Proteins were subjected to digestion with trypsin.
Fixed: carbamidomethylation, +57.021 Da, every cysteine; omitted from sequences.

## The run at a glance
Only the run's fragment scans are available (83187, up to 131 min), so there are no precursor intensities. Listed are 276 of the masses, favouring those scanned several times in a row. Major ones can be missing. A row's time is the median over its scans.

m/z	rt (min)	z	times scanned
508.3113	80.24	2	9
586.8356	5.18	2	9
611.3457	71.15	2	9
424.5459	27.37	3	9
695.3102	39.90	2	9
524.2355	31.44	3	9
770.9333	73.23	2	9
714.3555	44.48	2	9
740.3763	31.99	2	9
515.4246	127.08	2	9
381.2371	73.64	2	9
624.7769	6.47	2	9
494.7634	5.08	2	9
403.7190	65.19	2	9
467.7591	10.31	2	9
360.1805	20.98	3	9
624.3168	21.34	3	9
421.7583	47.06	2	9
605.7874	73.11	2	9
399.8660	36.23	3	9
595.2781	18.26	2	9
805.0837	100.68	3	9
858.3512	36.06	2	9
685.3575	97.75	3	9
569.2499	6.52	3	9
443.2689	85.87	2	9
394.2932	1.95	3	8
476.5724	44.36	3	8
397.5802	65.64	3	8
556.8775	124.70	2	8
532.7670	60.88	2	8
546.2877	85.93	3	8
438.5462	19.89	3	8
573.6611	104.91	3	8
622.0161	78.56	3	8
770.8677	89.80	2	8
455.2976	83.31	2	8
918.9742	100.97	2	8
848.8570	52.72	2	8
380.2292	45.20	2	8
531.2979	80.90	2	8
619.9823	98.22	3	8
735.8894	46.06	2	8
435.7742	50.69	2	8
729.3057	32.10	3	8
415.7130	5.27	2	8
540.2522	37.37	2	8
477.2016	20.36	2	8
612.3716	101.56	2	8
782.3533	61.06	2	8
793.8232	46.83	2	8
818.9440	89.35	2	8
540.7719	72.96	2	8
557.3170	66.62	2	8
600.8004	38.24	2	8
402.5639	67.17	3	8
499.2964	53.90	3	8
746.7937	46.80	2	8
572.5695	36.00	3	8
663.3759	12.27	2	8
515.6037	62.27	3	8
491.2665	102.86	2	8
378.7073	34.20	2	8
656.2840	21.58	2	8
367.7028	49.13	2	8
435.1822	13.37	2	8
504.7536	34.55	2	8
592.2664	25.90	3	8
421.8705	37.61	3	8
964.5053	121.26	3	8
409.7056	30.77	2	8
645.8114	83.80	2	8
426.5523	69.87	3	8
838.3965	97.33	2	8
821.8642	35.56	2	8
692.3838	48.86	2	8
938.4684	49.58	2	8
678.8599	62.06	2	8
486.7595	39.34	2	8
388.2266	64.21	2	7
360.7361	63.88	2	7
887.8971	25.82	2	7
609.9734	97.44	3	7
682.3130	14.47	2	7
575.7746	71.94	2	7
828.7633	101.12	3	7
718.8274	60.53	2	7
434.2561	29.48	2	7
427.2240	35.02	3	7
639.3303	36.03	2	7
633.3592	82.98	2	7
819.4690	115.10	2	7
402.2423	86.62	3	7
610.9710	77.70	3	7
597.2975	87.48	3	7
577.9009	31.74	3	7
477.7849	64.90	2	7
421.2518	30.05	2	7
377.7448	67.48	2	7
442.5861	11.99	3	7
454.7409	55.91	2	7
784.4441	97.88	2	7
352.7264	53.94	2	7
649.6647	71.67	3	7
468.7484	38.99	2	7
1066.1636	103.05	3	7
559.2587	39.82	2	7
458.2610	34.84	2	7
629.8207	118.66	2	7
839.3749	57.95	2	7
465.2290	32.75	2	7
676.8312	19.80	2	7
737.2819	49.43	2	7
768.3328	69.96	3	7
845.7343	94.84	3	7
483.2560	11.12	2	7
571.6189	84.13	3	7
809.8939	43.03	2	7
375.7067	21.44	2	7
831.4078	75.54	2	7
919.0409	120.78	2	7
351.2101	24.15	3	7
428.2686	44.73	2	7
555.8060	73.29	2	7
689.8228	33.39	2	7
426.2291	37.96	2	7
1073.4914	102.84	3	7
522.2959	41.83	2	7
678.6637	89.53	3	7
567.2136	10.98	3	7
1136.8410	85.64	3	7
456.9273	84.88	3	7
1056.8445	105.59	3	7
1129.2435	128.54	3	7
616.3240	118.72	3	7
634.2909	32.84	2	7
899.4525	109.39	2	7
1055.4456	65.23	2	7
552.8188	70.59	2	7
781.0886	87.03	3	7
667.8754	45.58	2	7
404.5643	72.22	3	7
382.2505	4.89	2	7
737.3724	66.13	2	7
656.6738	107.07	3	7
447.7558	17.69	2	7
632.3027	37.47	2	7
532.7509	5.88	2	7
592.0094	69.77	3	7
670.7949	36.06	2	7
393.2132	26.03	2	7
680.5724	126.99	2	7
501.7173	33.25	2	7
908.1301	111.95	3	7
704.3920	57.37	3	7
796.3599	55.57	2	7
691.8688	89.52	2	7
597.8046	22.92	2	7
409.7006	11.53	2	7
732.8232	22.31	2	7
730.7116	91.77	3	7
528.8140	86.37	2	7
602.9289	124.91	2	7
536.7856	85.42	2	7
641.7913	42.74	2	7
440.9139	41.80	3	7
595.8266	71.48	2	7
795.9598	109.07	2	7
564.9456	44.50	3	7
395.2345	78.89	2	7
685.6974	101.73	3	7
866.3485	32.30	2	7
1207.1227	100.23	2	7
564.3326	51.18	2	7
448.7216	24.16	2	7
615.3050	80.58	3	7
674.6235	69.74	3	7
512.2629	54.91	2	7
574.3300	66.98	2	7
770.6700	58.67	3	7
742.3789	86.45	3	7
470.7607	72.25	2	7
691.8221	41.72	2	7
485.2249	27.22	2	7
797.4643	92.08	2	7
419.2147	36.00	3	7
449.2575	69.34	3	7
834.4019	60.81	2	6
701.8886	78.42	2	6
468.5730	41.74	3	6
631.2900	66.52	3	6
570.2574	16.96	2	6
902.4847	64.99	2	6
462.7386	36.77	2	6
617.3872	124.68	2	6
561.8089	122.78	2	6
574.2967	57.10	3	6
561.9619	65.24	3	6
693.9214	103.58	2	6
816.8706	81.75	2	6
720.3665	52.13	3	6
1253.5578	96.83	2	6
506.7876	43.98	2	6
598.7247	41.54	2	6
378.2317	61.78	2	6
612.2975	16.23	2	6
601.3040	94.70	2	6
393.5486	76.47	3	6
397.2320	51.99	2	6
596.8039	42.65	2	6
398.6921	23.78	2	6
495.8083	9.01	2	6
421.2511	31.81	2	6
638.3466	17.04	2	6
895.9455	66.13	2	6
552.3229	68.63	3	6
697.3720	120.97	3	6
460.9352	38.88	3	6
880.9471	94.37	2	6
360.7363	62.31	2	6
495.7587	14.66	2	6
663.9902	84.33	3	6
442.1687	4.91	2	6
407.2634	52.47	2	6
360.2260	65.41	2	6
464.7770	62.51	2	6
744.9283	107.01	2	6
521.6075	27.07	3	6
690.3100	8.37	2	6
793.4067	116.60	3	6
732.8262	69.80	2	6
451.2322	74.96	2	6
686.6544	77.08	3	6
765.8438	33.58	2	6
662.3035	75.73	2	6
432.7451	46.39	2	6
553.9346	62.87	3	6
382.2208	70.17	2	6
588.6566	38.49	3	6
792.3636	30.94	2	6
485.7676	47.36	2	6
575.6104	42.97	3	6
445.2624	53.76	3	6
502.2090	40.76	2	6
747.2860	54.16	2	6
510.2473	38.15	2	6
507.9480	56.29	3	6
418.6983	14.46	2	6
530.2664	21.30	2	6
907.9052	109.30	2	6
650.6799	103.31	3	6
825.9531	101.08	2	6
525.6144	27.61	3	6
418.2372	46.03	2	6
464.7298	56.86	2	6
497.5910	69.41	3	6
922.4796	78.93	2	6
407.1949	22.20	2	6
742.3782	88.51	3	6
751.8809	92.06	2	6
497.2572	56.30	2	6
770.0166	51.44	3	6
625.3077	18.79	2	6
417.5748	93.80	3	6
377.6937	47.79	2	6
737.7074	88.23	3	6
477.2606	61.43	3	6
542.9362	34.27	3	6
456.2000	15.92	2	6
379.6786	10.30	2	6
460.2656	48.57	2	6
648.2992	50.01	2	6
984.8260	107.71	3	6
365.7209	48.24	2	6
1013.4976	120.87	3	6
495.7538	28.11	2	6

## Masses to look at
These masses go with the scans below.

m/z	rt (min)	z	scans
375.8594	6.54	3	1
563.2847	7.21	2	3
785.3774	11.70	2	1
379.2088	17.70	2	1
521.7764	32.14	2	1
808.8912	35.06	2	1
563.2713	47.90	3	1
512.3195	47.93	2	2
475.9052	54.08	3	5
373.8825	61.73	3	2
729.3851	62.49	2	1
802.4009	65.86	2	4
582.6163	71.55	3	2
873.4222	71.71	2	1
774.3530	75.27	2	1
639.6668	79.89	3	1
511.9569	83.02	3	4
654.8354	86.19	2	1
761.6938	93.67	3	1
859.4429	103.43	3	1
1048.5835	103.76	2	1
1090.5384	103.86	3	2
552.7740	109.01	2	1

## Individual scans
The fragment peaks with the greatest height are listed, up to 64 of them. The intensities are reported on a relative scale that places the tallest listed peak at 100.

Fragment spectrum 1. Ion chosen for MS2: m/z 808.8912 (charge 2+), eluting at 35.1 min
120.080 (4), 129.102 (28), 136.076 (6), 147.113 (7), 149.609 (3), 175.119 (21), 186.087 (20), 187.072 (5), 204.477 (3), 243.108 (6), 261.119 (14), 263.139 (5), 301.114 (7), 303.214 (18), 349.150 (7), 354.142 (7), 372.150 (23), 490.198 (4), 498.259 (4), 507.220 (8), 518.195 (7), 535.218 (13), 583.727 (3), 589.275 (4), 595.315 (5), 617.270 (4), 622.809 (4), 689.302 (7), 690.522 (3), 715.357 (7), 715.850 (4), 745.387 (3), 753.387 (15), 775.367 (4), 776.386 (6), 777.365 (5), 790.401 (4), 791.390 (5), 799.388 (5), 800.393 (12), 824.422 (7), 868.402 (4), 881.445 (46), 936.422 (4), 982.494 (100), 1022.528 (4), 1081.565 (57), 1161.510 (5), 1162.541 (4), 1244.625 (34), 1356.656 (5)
Peptide candidates:
#1 ADGQYVTGASAYEKR picked at isotope +1 (near certain)
Annotated peaks: 136.076 (immonium Y); 175.119 (y1); 186.087 (internal GQ); 187.072 (b2); 263.139 (internal YV); 301.114 (internal DGQ); 303.214 (y2); 349.150 (internal GQY); 354.142 (b4-H2O); 372.150 (b4); 507.220 (a5); 518.195 (b5-NH3); 535.218 (b5); 595.315 (y4); 622.809 (y11^2); 715.357 (y13^2); 753.387 (y6); 799.388 (precursor-H2O^2); 824.422 (y7); 881.445 (y8); 982.494 (y9); 1081.565 (y10); 1244.625 (y11)

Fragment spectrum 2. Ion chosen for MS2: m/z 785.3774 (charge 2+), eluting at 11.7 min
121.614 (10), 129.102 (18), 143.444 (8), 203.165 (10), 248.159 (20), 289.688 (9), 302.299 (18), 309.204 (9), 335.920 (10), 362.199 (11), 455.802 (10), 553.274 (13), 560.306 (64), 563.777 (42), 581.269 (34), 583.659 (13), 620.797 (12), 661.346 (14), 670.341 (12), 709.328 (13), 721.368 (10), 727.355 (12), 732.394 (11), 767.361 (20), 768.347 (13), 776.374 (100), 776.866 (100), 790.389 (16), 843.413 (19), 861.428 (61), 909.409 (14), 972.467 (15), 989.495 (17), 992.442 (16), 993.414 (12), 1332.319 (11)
Peptide candidates:
#1 ETVNHQAETPTNTK (near certain)
Annotated peaks: 129.102 (y1-H2O); 248.159 (y2); 362.199 (y3); 553.274 (a5); 560.306 (y5); 563.777 (y10^2); 581.269 (b5); 620.797 (y11^2); 661.346 (y6); 670.341 (y12^2); 709.328 (b6); 776.374 (precursor-H2O^2); 776.866 (precursor-NH3^2); 790.389 (y7); 843.413 (y8-H2O); 861.428 (y8); 909.409 (b8); 972.467 (y9-NH3); 989.495 (y9); 992.442 (b9-H2O); 993.414 (b9-NH3)

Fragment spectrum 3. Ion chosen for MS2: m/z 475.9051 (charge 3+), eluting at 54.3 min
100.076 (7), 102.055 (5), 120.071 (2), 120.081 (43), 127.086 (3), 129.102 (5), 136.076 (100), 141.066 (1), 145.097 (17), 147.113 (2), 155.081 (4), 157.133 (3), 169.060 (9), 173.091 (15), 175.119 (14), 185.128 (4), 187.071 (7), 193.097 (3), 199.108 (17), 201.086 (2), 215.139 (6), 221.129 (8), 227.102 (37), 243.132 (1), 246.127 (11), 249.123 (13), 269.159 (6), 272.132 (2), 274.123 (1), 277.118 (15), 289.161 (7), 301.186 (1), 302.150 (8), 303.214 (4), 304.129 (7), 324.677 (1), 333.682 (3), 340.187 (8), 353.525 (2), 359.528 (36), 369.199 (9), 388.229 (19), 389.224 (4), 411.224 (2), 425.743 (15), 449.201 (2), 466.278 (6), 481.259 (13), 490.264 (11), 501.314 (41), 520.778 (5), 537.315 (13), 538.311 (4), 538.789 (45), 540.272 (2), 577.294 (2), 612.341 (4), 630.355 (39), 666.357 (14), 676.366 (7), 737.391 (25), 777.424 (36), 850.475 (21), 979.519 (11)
Peptide candidates: unidentified

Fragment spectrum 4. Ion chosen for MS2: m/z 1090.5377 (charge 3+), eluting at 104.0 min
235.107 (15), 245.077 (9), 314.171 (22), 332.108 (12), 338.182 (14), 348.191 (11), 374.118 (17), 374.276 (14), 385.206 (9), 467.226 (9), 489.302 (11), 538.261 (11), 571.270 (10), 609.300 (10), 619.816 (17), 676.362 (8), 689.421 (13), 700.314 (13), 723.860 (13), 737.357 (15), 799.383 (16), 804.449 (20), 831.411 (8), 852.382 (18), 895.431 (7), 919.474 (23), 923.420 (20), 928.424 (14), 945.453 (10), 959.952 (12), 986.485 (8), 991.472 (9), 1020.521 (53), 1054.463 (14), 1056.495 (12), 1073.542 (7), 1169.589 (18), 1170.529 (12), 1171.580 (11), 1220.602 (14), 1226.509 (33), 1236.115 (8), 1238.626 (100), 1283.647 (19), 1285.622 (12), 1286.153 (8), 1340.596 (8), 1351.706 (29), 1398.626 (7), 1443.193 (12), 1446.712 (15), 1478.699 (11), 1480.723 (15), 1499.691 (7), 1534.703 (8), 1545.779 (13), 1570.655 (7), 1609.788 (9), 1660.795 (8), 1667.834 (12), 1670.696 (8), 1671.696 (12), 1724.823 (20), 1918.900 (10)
Peptide candidates:
#1 ALEAGEEVEKLNYVDEEIFATDDTVDKVK (near certain)
Annotated peaks: 245.077 (internal DE); 314.171 (b3); 332.108 (internal TDD); 374.118 (internal DEE); 374.276 (y3); 385.206 (b4); 489.302 (y4); 571.270 (b6); 619.816 (y11^2); 676.362 (y12^2); 689.421 (y6); 700.314 (b7); 723.860 (b13^2); 799.383 (b8); 804.449 (y7); 895.431 (b16^2); 919.474 (y8); 928.424 (b9); 959.952 (b17^2); 1020.521 (y9); 1073.542 (y10-H2O); 1169.589 (b11); 1171.580 (y20^2); 1220.602 (y11-H2O); 1236.115 (y21^2); 1238.626 (y11); 1283.647 (b12); 1351.706 (y12); 1443.193 (y25^2); 1446.712 (b13); 1478.699 (y26^2); 1534.703 (y27-NH3^2); 1545.779 (b14); 1609.788 (y14); 1660.795 (b15); 1724.823 (y15); 1918.900 (b17)

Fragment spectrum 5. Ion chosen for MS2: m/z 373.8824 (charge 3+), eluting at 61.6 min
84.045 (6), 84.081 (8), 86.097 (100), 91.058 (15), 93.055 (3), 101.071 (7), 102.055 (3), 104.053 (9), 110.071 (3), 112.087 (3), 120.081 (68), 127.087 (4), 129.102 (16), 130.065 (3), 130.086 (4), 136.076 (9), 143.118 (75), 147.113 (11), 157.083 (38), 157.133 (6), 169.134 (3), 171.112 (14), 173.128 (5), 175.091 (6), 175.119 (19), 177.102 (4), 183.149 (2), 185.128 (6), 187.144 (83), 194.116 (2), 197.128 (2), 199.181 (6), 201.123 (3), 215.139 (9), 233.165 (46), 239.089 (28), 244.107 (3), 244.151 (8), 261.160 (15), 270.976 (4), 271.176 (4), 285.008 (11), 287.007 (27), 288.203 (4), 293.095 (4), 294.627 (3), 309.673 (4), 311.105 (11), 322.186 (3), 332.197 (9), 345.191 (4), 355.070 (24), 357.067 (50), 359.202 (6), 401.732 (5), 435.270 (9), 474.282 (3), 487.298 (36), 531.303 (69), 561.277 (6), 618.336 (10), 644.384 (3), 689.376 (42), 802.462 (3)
Peptide candidates:
#1 GLFIAMPSRK (near certain)
Annotated peaks: 84.081 (immonium K-NH3); 86.097 (immonium L/I); 104.053 (immonium M); 112.087 (immonium R-NH3); 120.081 (immonium F); 129.102 (y1-H2O); 130.086 (y1-NH3); 143.118 (a2); 147.113 (y1); 171.112 (b2); 244.151 (y4^2); 309.673 (y5^2); 332.197 (internal FIA); 345.191 (y6^2); 401.732 (y7^2); 487.298 (y4); 618.336 (y5); 689.376 (y6); 802.462 (y7)

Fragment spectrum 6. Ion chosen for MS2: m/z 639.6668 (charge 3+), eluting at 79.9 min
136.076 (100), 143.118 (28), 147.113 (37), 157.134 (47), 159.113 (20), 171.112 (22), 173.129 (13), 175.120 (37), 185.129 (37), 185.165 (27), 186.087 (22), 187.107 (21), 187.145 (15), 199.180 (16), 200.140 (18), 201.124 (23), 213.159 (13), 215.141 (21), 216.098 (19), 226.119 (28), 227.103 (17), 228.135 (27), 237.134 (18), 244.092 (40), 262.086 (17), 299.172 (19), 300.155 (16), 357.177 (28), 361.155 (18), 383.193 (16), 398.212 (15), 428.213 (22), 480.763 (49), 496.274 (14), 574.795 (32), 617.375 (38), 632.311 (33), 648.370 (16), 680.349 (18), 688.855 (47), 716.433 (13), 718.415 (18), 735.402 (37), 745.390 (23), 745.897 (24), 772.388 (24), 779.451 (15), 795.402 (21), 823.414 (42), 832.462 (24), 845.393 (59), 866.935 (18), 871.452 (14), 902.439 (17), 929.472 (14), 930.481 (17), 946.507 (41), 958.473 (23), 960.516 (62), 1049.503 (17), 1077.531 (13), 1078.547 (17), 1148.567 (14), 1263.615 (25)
Peptide candidates:
#1 LANELLDAMNNTGASVKR (near certain)
Annotated peaks: 157.134 (a2); 175.120 (y1); 185.129 (b2); 216.098 (internal GAS); 299.172 (b3); 300.155 (internal LDA); 357.177 (internal NEL); 428.213 (b4); 574.795 (y11^2); 617.375 (y6); 632.311 (y12^2); 680.349 (y13-NH3^2); 688.855 (y13^2); 718.415 (y7); 745.390 (y14^2); 745.897 (y14^2+i); 823.414 (b8-NH3); 832.462 (y8); 866.935 (y16^2); 902.439 (y17^2); 929.472 (y9-NH3); 946.507 (y9); 1077.531 (y10); 1148.567 (y11); 1263.615 (y12)

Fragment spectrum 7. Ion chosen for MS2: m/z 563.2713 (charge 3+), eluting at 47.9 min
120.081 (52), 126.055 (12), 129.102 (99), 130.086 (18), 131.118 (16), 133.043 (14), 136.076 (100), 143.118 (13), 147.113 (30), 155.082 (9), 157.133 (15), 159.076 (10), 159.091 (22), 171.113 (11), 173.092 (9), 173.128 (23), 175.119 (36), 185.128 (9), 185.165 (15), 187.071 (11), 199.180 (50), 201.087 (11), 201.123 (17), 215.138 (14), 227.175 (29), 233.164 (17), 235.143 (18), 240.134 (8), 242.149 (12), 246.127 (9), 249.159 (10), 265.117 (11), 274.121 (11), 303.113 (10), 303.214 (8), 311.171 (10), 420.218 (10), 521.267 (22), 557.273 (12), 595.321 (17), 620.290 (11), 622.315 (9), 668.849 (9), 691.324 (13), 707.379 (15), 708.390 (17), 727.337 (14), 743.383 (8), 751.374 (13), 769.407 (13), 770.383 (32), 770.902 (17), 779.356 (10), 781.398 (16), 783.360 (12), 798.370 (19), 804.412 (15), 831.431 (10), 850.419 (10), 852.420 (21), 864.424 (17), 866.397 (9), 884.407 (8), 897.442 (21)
Peptide candidates:
#1 KGEEVTEMWYEKR picked at isotope +3 (toss-up)
Annotated peaks: 136.076 (immonium Y); 159.091 (immonium W); 175.119 (y1); 303.214 (y2); 595.321 (y4); 781.398 (y5)

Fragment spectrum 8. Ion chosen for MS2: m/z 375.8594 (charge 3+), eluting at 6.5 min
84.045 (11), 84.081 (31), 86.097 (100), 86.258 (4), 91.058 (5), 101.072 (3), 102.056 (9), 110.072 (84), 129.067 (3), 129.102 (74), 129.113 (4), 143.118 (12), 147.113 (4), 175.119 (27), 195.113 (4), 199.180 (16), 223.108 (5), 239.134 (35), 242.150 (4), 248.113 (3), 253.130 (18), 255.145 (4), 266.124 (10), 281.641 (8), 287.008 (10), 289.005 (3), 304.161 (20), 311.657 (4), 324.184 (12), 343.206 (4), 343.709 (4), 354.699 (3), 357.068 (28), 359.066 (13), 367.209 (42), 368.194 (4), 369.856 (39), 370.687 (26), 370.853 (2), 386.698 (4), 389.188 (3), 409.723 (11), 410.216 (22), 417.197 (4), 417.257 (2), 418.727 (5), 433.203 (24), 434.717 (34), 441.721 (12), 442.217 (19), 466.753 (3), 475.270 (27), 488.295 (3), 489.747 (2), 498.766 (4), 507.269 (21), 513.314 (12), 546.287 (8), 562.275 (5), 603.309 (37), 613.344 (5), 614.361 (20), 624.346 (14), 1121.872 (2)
Peptide candidates:
#1 EKGAHGLEER (toss-up)
#2 EKGAHGIEER (toss-up)
The sequence fits with Ile and with Leu.
Annotated peaks (first sequence): 84.045 (immonium E-H2O); 84.081 (immonium K-NH3); 86.097 (immonium L/I); 101.072 (internal GA-CO); 102.056 (a1); 110.072 (immonium H); 129.067 (internal GA); 129.113 (immonium R); 175.119 (y1); 253.130 (b5-H2O^2); 266.124 (internal GAH); 281.641 (b6-H2O^2); 304.161 (y2); 368.194 (b4-H2O); 369.856 (precursor-H2O^3); 370.687 (y6^2); 433.203 (y3); 434.717 (y8^2); 498.766 (y9^2); 546.287 (y4); 562.275 (b6-H2O); 603.309 (y5)

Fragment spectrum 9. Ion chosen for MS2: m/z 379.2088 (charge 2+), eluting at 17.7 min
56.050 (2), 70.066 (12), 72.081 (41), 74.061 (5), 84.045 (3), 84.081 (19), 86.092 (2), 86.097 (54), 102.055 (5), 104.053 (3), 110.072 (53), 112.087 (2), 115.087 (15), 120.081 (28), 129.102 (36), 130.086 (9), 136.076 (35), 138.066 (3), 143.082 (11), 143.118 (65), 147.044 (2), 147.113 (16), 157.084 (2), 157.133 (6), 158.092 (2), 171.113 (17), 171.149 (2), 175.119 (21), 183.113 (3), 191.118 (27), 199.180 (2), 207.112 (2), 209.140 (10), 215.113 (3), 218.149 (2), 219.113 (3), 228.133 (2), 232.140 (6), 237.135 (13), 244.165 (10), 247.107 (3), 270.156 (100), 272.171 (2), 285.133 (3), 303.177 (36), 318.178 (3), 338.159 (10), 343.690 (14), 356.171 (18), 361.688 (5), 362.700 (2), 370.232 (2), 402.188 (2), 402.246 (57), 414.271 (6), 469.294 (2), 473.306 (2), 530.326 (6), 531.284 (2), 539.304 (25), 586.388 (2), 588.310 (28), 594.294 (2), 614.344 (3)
Peptide candidates:
#1 AFHVAGR (near certain)
Annotated peaks: 72.081 (immonium V); 110.072 (immonium H); 112.087 (immonium R-NH3); 120.081 (immonium F); 143.118 (internal VA-CO); 158.092 (y1-NH3); 171.113 (internal VA); 175.119 (y1); 191.118 (a2); 209.140 (internal HV-CO); 215.113 (y2-NH3); 219.113 (b2); 228.133 (internal VAG); 232.140 (y2); 237.135 (internal HV); 270.156 (y5^2); 285.133 (internal FH); 303.177 (y3); 338.159 (b3-H2O); 343.690 (y6^2); 356.171 (b3); 402.246 (y4); 539.304 (y5)

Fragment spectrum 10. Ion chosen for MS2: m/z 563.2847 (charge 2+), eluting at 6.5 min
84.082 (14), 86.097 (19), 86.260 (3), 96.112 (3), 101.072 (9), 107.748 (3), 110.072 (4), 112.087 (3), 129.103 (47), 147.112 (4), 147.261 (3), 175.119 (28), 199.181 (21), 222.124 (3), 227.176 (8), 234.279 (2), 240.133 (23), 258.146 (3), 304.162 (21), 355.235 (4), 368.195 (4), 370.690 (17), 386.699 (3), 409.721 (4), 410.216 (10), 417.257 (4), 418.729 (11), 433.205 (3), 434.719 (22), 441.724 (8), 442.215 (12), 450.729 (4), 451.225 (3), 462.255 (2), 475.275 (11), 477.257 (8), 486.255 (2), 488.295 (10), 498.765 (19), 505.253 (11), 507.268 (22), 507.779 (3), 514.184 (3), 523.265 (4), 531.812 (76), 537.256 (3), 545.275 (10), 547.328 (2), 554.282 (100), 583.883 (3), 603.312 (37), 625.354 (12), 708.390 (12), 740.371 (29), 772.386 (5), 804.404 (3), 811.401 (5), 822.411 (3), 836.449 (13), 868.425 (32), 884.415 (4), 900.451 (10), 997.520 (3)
Peptide candidates:
#1 EKGAHGLEER (toss-up)
#2 EKGAHGIEER (toss-up)
The sequence fits with Ile and with Leu.
Annotated peaks (first sequence): 84.082 (immonium K-NH3); 86.097 (immonium L/I); 110.072 (immonium H); 112.087 (immonium R-NH3); 175.119 (y1); 240.133 (b2-H2O); 258.146 (b2); 304.162 (y2); 368.195 (b4-H2O); 370.690 (y6^2); 433.205 (y3); 434.719 (y8^2); 498.765 (y9^2); 505.253 (b5-H2O); 523.265 (b5); 554.282 (precursor-H2O^2); 603.312 (y5); 740.371 (y6); 804.404 (b8-H2O); 811.401 (y7); 822.411 (b8); 868.425 (y8)
Probably co-isolated: ILQM(ox)HANKR, 2+, precursor 563.81. Ions: 227.176 (b2); 355.235 (b3); 417.257 (y3); 488.295 (y4); 625.354 (y5); 772.386 (y6); 900.451 (y7)

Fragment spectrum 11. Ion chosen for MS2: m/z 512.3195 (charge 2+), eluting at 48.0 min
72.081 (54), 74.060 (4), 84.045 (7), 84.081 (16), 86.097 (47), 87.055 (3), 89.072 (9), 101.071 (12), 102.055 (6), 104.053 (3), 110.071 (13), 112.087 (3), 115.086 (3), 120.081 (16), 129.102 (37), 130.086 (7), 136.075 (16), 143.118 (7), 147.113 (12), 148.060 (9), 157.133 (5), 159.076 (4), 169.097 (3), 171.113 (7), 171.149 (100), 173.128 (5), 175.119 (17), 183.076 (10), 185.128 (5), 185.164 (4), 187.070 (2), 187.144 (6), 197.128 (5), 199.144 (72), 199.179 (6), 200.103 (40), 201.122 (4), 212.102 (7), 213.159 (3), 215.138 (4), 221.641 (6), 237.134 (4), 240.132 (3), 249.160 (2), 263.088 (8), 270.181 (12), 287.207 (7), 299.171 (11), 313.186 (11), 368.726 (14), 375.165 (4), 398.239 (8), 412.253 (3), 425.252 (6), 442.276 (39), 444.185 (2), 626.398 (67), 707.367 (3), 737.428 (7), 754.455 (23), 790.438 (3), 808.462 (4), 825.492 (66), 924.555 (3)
Peptide candidates:
#1 VVAQIAPAVR (near certain)
Annotated peaks: 72.081 (immonium V); 84.045 (immonium Q-NH3); 86.097 (immonium L/I); 101.071 (immonium Q); 112.087 (immonium R-NH3); 143.118 (internal VA-CO); 157.133 (internal IA-CO); 169.097 (internal AP); 171.113 (internal VA); 171.149 (a2); 175.119 (y1); 185.128 (internal IA); 199.144 (b2); 200.103 (internal AQ); 240.132 (internal APA); 270.181 (b3); 299.171 (internal VAQ); 313.186 (internal AQI); 398.239 (b4); 412.253 (internal VAQI); 425.252 (y4-NH3); 442.276 (y4); 626.398 (y6); 737.428 (y7-NH3); 754.455 (y7); 808.462 (y8-NH3); 825.492 (y8); 924.555 (y9)

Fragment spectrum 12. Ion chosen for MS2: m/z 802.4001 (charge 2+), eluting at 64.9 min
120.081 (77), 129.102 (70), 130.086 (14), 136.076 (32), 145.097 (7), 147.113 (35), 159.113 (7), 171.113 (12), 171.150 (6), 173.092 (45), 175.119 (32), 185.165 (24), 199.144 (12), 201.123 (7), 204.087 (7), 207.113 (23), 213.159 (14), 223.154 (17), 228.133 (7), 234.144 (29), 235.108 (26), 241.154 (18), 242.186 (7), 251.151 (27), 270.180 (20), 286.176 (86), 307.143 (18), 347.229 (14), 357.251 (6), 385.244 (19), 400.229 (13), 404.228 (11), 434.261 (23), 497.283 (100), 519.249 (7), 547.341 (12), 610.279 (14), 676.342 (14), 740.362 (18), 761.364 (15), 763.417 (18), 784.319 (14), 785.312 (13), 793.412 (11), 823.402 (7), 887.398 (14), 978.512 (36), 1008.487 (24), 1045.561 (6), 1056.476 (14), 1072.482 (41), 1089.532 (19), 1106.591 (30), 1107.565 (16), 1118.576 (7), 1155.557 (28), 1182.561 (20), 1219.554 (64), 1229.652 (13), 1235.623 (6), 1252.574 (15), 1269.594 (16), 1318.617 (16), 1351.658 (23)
Peptide candidates: unidentified

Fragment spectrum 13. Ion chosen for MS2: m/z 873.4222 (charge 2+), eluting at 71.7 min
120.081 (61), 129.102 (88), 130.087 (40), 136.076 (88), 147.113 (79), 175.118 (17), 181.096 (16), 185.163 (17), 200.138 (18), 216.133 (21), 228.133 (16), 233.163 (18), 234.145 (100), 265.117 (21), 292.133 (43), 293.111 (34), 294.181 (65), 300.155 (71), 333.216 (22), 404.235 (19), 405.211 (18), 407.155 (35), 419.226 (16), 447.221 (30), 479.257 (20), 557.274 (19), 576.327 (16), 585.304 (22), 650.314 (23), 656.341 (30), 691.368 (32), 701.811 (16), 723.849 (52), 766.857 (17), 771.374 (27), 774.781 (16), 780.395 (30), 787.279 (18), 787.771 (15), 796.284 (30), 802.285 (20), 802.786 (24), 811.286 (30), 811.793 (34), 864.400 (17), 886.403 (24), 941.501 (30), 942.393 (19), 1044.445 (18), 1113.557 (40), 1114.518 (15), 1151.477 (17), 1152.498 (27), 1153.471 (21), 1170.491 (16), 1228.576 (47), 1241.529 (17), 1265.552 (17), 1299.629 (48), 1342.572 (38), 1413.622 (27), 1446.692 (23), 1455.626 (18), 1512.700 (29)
Peptide candidates:
#1 ADIFADGDHIDATAVSK (near certain)
Annotated peaks: 120.081 (immonium F); 129.102 (y1-H2O); 130.087 (y1-NH3); 147.113 (y1); 216.133 (y2-H2O); 234.145 (y2); 300.155 (b3); 333.216 (y3); 419.226 (a4); 447.221 (b4); 557.274 (y11^2); 576.327 (y6); 650.314 (y13^2); 691.368 (y7); 723.849 (y14^2); 771.374 (y15-H2O^2); 780.395 (y15^2); 864.400 (precursor-H2O^2); 941.501 (y9); 942.393 (b9); 1113.557 (y11); 1152.498 (b11-H2O); 1170.491 (b11); 1228.576 (y12); 1241.529 (b12); 1299.629 (y13); 1342.572 (b13); 1413.622 (b14); 1446.692 (y14); 1512.700 (b15)

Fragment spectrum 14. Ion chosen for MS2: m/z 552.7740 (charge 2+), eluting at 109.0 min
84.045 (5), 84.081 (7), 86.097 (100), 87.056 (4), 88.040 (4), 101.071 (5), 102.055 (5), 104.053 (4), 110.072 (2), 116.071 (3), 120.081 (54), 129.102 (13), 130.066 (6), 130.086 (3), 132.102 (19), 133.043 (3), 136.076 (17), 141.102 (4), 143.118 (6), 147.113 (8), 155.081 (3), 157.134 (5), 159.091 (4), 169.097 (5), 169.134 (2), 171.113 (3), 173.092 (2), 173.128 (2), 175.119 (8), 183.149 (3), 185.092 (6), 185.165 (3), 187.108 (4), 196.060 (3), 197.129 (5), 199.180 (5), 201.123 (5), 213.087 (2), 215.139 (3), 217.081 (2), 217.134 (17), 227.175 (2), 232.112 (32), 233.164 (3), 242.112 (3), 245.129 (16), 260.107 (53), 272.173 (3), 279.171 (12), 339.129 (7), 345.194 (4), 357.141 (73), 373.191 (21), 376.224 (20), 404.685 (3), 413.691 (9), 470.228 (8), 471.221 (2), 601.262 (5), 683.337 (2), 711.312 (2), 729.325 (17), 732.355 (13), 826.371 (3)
Peptide candidates:
#1 CVIPGSDPFL (near certain)
Annotated peaks: 86.097 (immonium L/I); 88.040 (immonium D); 120.081 (immonium F); 132.102 (y1); 133.043 (a1); 155.081 (internal PG); 185.092 (internal DP-CO); 213.087 (internal DP); 217.134 (internal PF-CO); 232.112 (a2); 242.112 (internal PGS); 245.129 (internal PF); 260.107 (b2); 279.171 (y2); 345.194 (a3); 357.141 (internal PGSD); 373.191 (b3); 376.224 (y3); 601.262 (internal PGSDPF); 711.312 (b7-H2O); 729.325 (b7); 732.355 (y7); 826.371 (b8)

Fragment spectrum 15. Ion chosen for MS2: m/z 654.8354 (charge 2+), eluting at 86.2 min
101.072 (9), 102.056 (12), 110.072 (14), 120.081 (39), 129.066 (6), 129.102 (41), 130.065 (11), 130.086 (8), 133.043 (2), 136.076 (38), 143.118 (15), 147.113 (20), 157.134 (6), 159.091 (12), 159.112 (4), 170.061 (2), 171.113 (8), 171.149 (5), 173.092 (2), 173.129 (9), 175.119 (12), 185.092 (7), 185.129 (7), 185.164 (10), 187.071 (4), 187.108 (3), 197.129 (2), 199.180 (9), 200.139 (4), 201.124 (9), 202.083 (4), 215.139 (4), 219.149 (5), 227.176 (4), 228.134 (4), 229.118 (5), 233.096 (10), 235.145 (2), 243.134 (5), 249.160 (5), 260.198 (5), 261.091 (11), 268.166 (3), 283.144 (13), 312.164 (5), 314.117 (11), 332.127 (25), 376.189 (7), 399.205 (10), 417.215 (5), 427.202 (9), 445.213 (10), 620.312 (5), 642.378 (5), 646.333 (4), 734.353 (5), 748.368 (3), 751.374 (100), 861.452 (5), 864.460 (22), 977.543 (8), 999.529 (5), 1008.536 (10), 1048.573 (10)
Peptide candidates:
#1 EMALLPYATSGR (very likely)
Annotated peaks: 102.056 (a1); 136.076 (immonium Y); 157.134 (internal AL-CO); 173.092 (internal AT); 175.119 (y1); 185.129 (internal AL); 199.180 (internal LL-CO); 227.176 (internal LL); 233.096 (a2); 261.091 (b2); 314.117 (b3-H2O); 332.127 (b3); 376.189 (y7^2); 417.215 (a4); 427.202 (b4-H2O); 445.213 (b4); 734.353 (y7-NH3); 751.374 (y7); 864.460 (y8); 977.543 (y9); 1048.573 (y10)

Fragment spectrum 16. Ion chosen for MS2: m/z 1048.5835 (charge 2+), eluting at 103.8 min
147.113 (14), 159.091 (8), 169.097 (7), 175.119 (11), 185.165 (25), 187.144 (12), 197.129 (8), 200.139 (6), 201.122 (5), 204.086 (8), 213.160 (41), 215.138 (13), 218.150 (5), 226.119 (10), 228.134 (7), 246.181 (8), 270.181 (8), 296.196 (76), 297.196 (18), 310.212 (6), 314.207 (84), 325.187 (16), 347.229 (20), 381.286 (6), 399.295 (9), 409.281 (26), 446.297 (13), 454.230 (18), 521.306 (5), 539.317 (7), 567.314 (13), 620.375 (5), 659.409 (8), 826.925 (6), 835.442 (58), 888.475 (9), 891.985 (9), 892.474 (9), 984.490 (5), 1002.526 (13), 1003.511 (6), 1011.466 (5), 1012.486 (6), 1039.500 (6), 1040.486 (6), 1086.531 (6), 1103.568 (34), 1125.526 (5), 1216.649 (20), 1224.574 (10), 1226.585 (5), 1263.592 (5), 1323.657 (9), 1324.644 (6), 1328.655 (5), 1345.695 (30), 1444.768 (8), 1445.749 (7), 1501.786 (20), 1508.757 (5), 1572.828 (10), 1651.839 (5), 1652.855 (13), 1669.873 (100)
Peptide candidates:
#1 VITLPAGVEITNNDNVVTVK (near certain)
Annotated peaks: 147.113 (y1); 169.097 (internal PA); 185.165 (a2); 187.144 (internal IT-CO); 197.129 (internal IT-H2O); 201.122 (internal VT); 213.160 (b2); 215.138 (internal IT); 226.119 (internal PAG); 228.134 (internal AGV); 246.181 (y2); 296.196 (b3-H2O); 314.207 (b3); 325.187 (internal PAGV); 347.229 (y3); 409.281 (b4-H2O); 446.297 (y4); 454.230 (internal PAGVE); 567.314 (internal PAGVEI); 659.409 (y6); 826.925 (y16-NH3^2); 835.442 (y16^2); 888.475 (y8); 891.985 (y17^2); 1002.526 (y9); 1103.568 (y10); 1216.649 (y11); 1345.695 (y12); 1444.768 (y13); 1501.786 (y14); 1572.828 (y15); 1652.855 (y16-NH3); 1669.873 (y16)

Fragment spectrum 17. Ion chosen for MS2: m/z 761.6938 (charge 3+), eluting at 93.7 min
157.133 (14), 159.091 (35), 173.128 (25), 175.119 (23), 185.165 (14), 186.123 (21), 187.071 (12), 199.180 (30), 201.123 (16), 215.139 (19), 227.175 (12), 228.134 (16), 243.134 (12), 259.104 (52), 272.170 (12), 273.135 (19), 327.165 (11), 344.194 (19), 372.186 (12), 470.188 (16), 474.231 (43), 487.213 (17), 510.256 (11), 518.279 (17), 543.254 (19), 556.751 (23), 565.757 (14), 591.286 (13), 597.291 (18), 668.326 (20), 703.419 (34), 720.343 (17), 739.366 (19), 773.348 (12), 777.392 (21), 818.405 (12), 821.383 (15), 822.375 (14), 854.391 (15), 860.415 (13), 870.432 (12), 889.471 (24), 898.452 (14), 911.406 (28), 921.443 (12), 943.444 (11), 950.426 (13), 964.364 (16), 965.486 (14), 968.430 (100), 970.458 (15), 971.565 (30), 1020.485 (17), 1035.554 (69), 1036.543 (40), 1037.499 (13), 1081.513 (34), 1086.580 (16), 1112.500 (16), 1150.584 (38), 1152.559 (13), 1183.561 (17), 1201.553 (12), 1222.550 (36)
Peptide candidates:
#1 WGEGITEAGQTALGGDAASYAEK picked at isotope +1 (near certain)
Annotated peaks: 159.091 (immonium W); 228.134 (internal LGG); 510.256 (y4); 543.254 (b5); 597.291 (y5); 668.326 (y6); 739.366 (y7); 773.348 (b7); 854.391 (y8); 911.406 (y9); 950.426 (y10-H2O); 968.430 (y10); 1081.513 (y11); 1112.500 (b11-H2O); 1152.559 (y12); 1201.553 (b12)

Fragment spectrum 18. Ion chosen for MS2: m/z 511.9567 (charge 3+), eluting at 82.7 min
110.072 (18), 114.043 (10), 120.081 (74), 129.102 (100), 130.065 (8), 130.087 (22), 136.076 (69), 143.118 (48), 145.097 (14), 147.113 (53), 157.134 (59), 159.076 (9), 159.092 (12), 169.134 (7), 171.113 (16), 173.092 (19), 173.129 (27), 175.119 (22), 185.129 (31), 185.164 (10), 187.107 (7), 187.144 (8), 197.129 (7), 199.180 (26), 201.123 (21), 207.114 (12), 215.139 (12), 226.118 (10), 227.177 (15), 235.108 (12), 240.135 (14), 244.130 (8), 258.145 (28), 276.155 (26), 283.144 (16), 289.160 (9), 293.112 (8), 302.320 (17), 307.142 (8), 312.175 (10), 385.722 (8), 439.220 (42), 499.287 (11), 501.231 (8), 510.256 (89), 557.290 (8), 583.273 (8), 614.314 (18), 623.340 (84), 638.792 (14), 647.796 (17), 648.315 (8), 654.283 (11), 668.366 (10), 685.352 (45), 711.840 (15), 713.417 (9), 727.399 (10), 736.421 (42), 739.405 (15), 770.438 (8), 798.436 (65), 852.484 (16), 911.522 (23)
Peptide candidates:
#1 ALDKEAGLLLAYEK (near certain)
Annotated peaks: 129.102 (y1-H2O); 130.087 (y1-NH3); 136.076 (immonium Y); 143.118 (internal GL-CO); 147.113 (y1); 157.134 (a2); 171.113 (internal GL); 185.129 (b2); 199.180 (internal LL-CO); 207.114 (internal AY-CO); 227.177 (internal LL); 235.108 (internal AY); 244.130 (internal DK); 258.145 (y2-H2O); 276.155 (y2); 293.112 (internal YE); 312.175 (y5^2); 439.220 (y3); 510.256 (y4); 557.290 (b5); 623.340 (y5); 685.352 (b7); 736.421 (y6); 770.438 (a8); 798.436 (b8); 911.522 (b9)

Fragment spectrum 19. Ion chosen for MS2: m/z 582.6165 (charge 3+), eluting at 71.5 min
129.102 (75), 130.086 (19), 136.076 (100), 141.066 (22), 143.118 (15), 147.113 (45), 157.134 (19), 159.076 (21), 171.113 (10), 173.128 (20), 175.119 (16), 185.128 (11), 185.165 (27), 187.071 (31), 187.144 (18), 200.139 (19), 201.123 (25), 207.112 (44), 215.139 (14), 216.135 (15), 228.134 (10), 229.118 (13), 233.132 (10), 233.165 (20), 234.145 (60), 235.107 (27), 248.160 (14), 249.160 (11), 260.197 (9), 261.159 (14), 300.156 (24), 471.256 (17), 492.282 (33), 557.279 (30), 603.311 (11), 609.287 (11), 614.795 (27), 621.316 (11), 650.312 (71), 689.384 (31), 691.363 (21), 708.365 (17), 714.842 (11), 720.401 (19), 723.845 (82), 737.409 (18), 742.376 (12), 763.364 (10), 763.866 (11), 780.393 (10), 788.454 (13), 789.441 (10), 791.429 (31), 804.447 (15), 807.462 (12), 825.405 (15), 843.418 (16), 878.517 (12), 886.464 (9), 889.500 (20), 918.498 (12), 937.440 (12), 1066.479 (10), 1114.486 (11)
Same neutral mass as scan 13, in a different charge state and at about the same time. Recurring here: scan 13's b3, y1, y2, y7, y11^2, y13^2, y14^2 and y15^2.
Peptide candidates:
#1 ADIFADGDHIDATAVSK (near certain)
Annotated peaks: 129.102 (y1-H2O); 130.086 (y1-NH3); 147.113 (y1); 159.076 (a2); 187.071 (b2); 216.135 (y2-H2O); 234.145 (y2); 300.156 (b3); 471.256 (y9^2); 557.279 (y11^2); 614.795 (y12^2); 650.312 (y13^2); 691.363 (y7); 714.842 (y14-H2O^2); 723.845 (y14^2); 780.393 (y15^2); 804.447 (y8)

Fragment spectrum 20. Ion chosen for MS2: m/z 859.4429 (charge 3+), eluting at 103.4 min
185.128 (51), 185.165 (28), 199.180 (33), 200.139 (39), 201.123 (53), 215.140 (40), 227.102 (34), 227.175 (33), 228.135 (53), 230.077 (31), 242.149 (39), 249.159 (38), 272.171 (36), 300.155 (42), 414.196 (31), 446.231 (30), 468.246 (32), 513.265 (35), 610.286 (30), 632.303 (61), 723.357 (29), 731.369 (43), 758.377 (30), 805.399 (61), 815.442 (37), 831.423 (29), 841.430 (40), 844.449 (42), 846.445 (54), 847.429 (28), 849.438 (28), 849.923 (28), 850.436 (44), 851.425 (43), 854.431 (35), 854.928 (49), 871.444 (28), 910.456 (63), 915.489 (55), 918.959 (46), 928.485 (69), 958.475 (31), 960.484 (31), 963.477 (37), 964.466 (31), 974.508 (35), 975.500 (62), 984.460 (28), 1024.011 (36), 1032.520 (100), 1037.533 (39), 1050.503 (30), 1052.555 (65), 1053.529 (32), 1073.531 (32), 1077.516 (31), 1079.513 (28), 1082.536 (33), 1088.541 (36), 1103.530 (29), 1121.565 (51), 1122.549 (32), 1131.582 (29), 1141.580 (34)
Peptide candidates:
#1 ALDNVNLQVEEGEIHALVGENGAGK (very likely)
Annotated peaks: 185.128 (b2); 200.139 (internal NL-CO); 228.135 (internal NL); 230.077 (internal DN); 242.149 (internal LQ); 300.155 (b3); 414.196 (b4); 446.231 (y5); 513.265 (b5); 610.286 (b6-NH3); 632.303 (y7); 723.357 (b7-NH3); 731.369 (y8); 805.399 (y16^2); 831.423 (b15^2); 844.449 (y9); 850.436 (b8-H2O); 851.425 (b8-NH3); 854.928 (y17^2); 910.456 (y18-NH3^2); 915.489 (y10); 918.959 (y18^2); 975.500 (y19^2); 1024.011 (y20-NH3^2); 1032.520 (y20^2); 1052.555 (y11); 1073.531 (y21-NH3^2)

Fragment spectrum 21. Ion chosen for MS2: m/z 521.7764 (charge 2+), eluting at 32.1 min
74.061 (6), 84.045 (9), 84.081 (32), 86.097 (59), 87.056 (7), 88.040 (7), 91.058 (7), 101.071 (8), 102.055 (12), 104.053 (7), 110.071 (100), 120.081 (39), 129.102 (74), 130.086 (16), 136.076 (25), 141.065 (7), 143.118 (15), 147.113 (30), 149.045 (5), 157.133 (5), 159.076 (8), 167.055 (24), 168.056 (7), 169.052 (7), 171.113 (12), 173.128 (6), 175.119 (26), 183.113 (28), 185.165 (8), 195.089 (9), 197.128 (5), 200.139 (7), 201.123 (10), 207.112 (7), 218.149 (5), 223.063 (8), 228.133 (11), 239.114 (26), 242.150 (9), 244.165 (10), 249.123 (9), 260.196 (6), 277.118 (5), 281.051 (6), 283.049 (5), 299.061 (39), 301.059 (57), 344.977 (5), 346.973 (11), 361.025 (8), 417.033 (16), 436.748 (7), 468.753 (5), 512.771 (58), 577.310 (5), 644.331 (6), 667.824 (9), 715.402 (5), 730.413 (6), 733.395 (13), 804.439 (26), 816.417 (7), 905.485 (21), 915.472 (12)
Peptide candidates:
#1 HTAGVLSMAR (likely)
Annotated peaks: 74.061 (immonium T); 86.097 (immonium L/I); 104.053 (immonium M); 110.071 (immonium H); 175.119 (y1); 228.133 (internal AGV); 239.114 (b2); 512.771 (precursor-H2O^2); 577.310 (y5); 733.395 (y7); 804.439 (y8); 905.485 (y9)

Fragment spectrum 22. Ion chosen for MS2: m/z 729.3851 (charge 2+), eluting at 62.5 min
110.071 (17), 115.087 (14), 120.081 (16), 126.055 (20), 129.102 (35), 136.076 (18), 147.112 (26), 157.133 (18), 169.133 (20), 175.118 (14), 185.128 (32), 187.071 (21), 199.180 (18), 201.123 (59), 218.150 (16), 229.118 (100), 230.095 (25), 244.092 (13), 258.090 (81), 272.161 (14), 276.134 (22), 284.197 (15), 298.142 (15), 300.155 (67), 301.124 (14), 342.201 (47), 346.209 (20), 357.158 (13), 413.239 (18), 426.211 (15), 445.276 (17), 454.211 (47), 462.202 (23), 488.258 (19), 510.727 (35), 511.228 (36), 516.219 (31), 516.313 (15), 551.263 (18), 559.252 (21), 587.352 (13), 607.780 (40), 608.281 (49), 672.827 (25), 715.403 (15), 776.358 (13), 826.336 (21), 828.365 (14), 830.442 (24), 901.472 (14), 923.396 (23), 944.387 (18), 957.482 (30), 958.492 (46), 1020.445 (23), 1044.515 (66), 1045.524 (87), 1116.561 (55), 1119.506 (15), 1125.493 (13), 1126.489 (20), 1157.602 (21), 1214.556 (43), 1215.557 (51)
Peptide candidates:
#1 DLIASGADQAAVQAK (near certain)
Annotated peaks: 129.102 (y1-H2O); 147.112 (y1); 201.123 (a2); 218.150 (y2); 229.118 (b2); 244.092 (internal GAD); 272.161 (internal IAS); 342.201 (b3); 346.209 (y3); 413.239 (b4); 445.276 (y4); 516.313 (y5); 587.352 (y6); 715.403 (y7); 830.442 (y8); 901.472 (y9); 958.492 (y10); 1045.524 (y11); 1116.561 (y12)

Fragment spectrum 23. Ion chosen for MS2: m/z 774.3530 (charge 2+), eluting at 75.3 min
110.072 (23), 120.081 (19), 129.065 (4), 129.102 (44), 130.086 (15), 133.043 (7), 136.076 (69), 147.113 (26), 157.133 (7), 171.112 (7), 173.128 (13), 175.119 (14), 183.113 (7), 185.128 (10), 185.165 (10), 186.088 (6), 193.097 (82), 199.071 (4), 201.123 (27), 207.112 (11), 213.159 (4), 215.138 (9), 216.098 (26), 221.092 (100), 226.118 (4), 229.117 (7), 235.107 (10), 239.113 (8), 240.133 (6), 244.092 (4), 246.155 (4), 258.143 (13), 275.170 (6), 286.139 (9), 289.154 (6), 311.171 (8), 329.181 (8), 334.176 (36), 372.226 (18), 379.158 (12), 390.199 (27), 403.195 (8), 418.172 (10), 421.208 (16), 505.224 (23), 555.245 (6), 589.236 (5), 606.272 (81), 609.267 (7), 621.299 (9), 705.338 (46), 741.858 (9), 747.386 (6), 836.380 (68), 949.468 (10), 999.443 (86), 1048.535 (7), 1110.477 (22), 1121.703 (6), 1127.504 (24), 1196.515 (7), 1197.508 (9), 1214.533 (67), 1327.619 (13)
Peptide candidates:
#1 GYLSQYMVTDNEK (near certain)
Annotated peaks: 129.102 (y1-H2O); 130.086 (y1-NH3); 136.076 (immonium Y); 147.113 (y1); 173.128 (internal LS-CO); 183.113 (internal LS-H2O); 193.097 (a2); 201.123 (internal LS); 216.098 (internal SQ); 221.092 (b2); 244.092 (internal NE); 258.143 (y2-H2O); 311.171 (internal LSQ-H2O); 329.181 (internal LSQ); 334.176 (b3); 379.158 (internal SQY); 390.199 (y3); 403.195 (b4-H2O); 421.208 (b4); 505.224 (y4); 555.245 (y9-H2O^2); 606.272 (y5); 705.338 (y6); 836.380 (y7); 999.443 (y8); 1110.477 (y9-NH3); 1127.504 (y9); 1196.515 (y10-H2O); 1197.508 (y10-NH3); 1214.533 (y10); 1327.619 (y11)

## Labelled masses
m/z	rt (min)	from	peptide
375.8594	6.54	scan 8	EKGAHGLEER (I or L uncertain)
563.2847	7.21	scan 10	EKGAHGLEER (I or L uncertain)
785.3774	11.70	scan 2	ETVNHQAETPTNTK
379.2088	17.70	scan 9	AFHVAGR
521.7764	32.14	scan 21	HTAGVLSMAR (uncertain)
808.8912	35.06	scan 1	ADGQYVTGASAYEKR picked at isotope +1
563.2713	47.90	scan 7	KGEEVTEMWYEKR picked at isotope +3 (uncertain)
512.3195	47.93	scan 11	VVAQIAPAVR
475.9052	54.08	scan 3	not assigned
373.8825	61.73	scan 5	GLFIAMPSRK
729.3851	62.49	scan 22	DLIASGADQAAVQAK
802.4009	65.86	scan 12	not assigned
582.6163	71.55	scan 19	ADIFADGDHIDATAVSK
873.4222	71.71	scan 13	ADIFADGDHIDATAVSK
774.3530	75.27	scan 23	GYLSQYMVTDNEK
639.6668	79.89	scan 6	LANELLDAMNNTGASVKR
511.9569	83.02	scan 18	ALDKEAGLLLAYEK
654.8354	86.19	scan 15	EMALLPYATSGR
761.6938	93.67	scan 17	WGEGITEAGQTALGGDAASYAEK picked at isotope +1
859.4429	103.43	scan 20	ALDNVNLQVEEGEIHALVGENGAGK
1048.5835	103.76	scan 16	VITLPAGVEITNNDNVVTVK
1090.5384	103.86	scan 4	ALEAGEEVEKLNYVDEEIFATDDTVDKVK
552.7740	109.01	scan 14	CVIPGSDPFL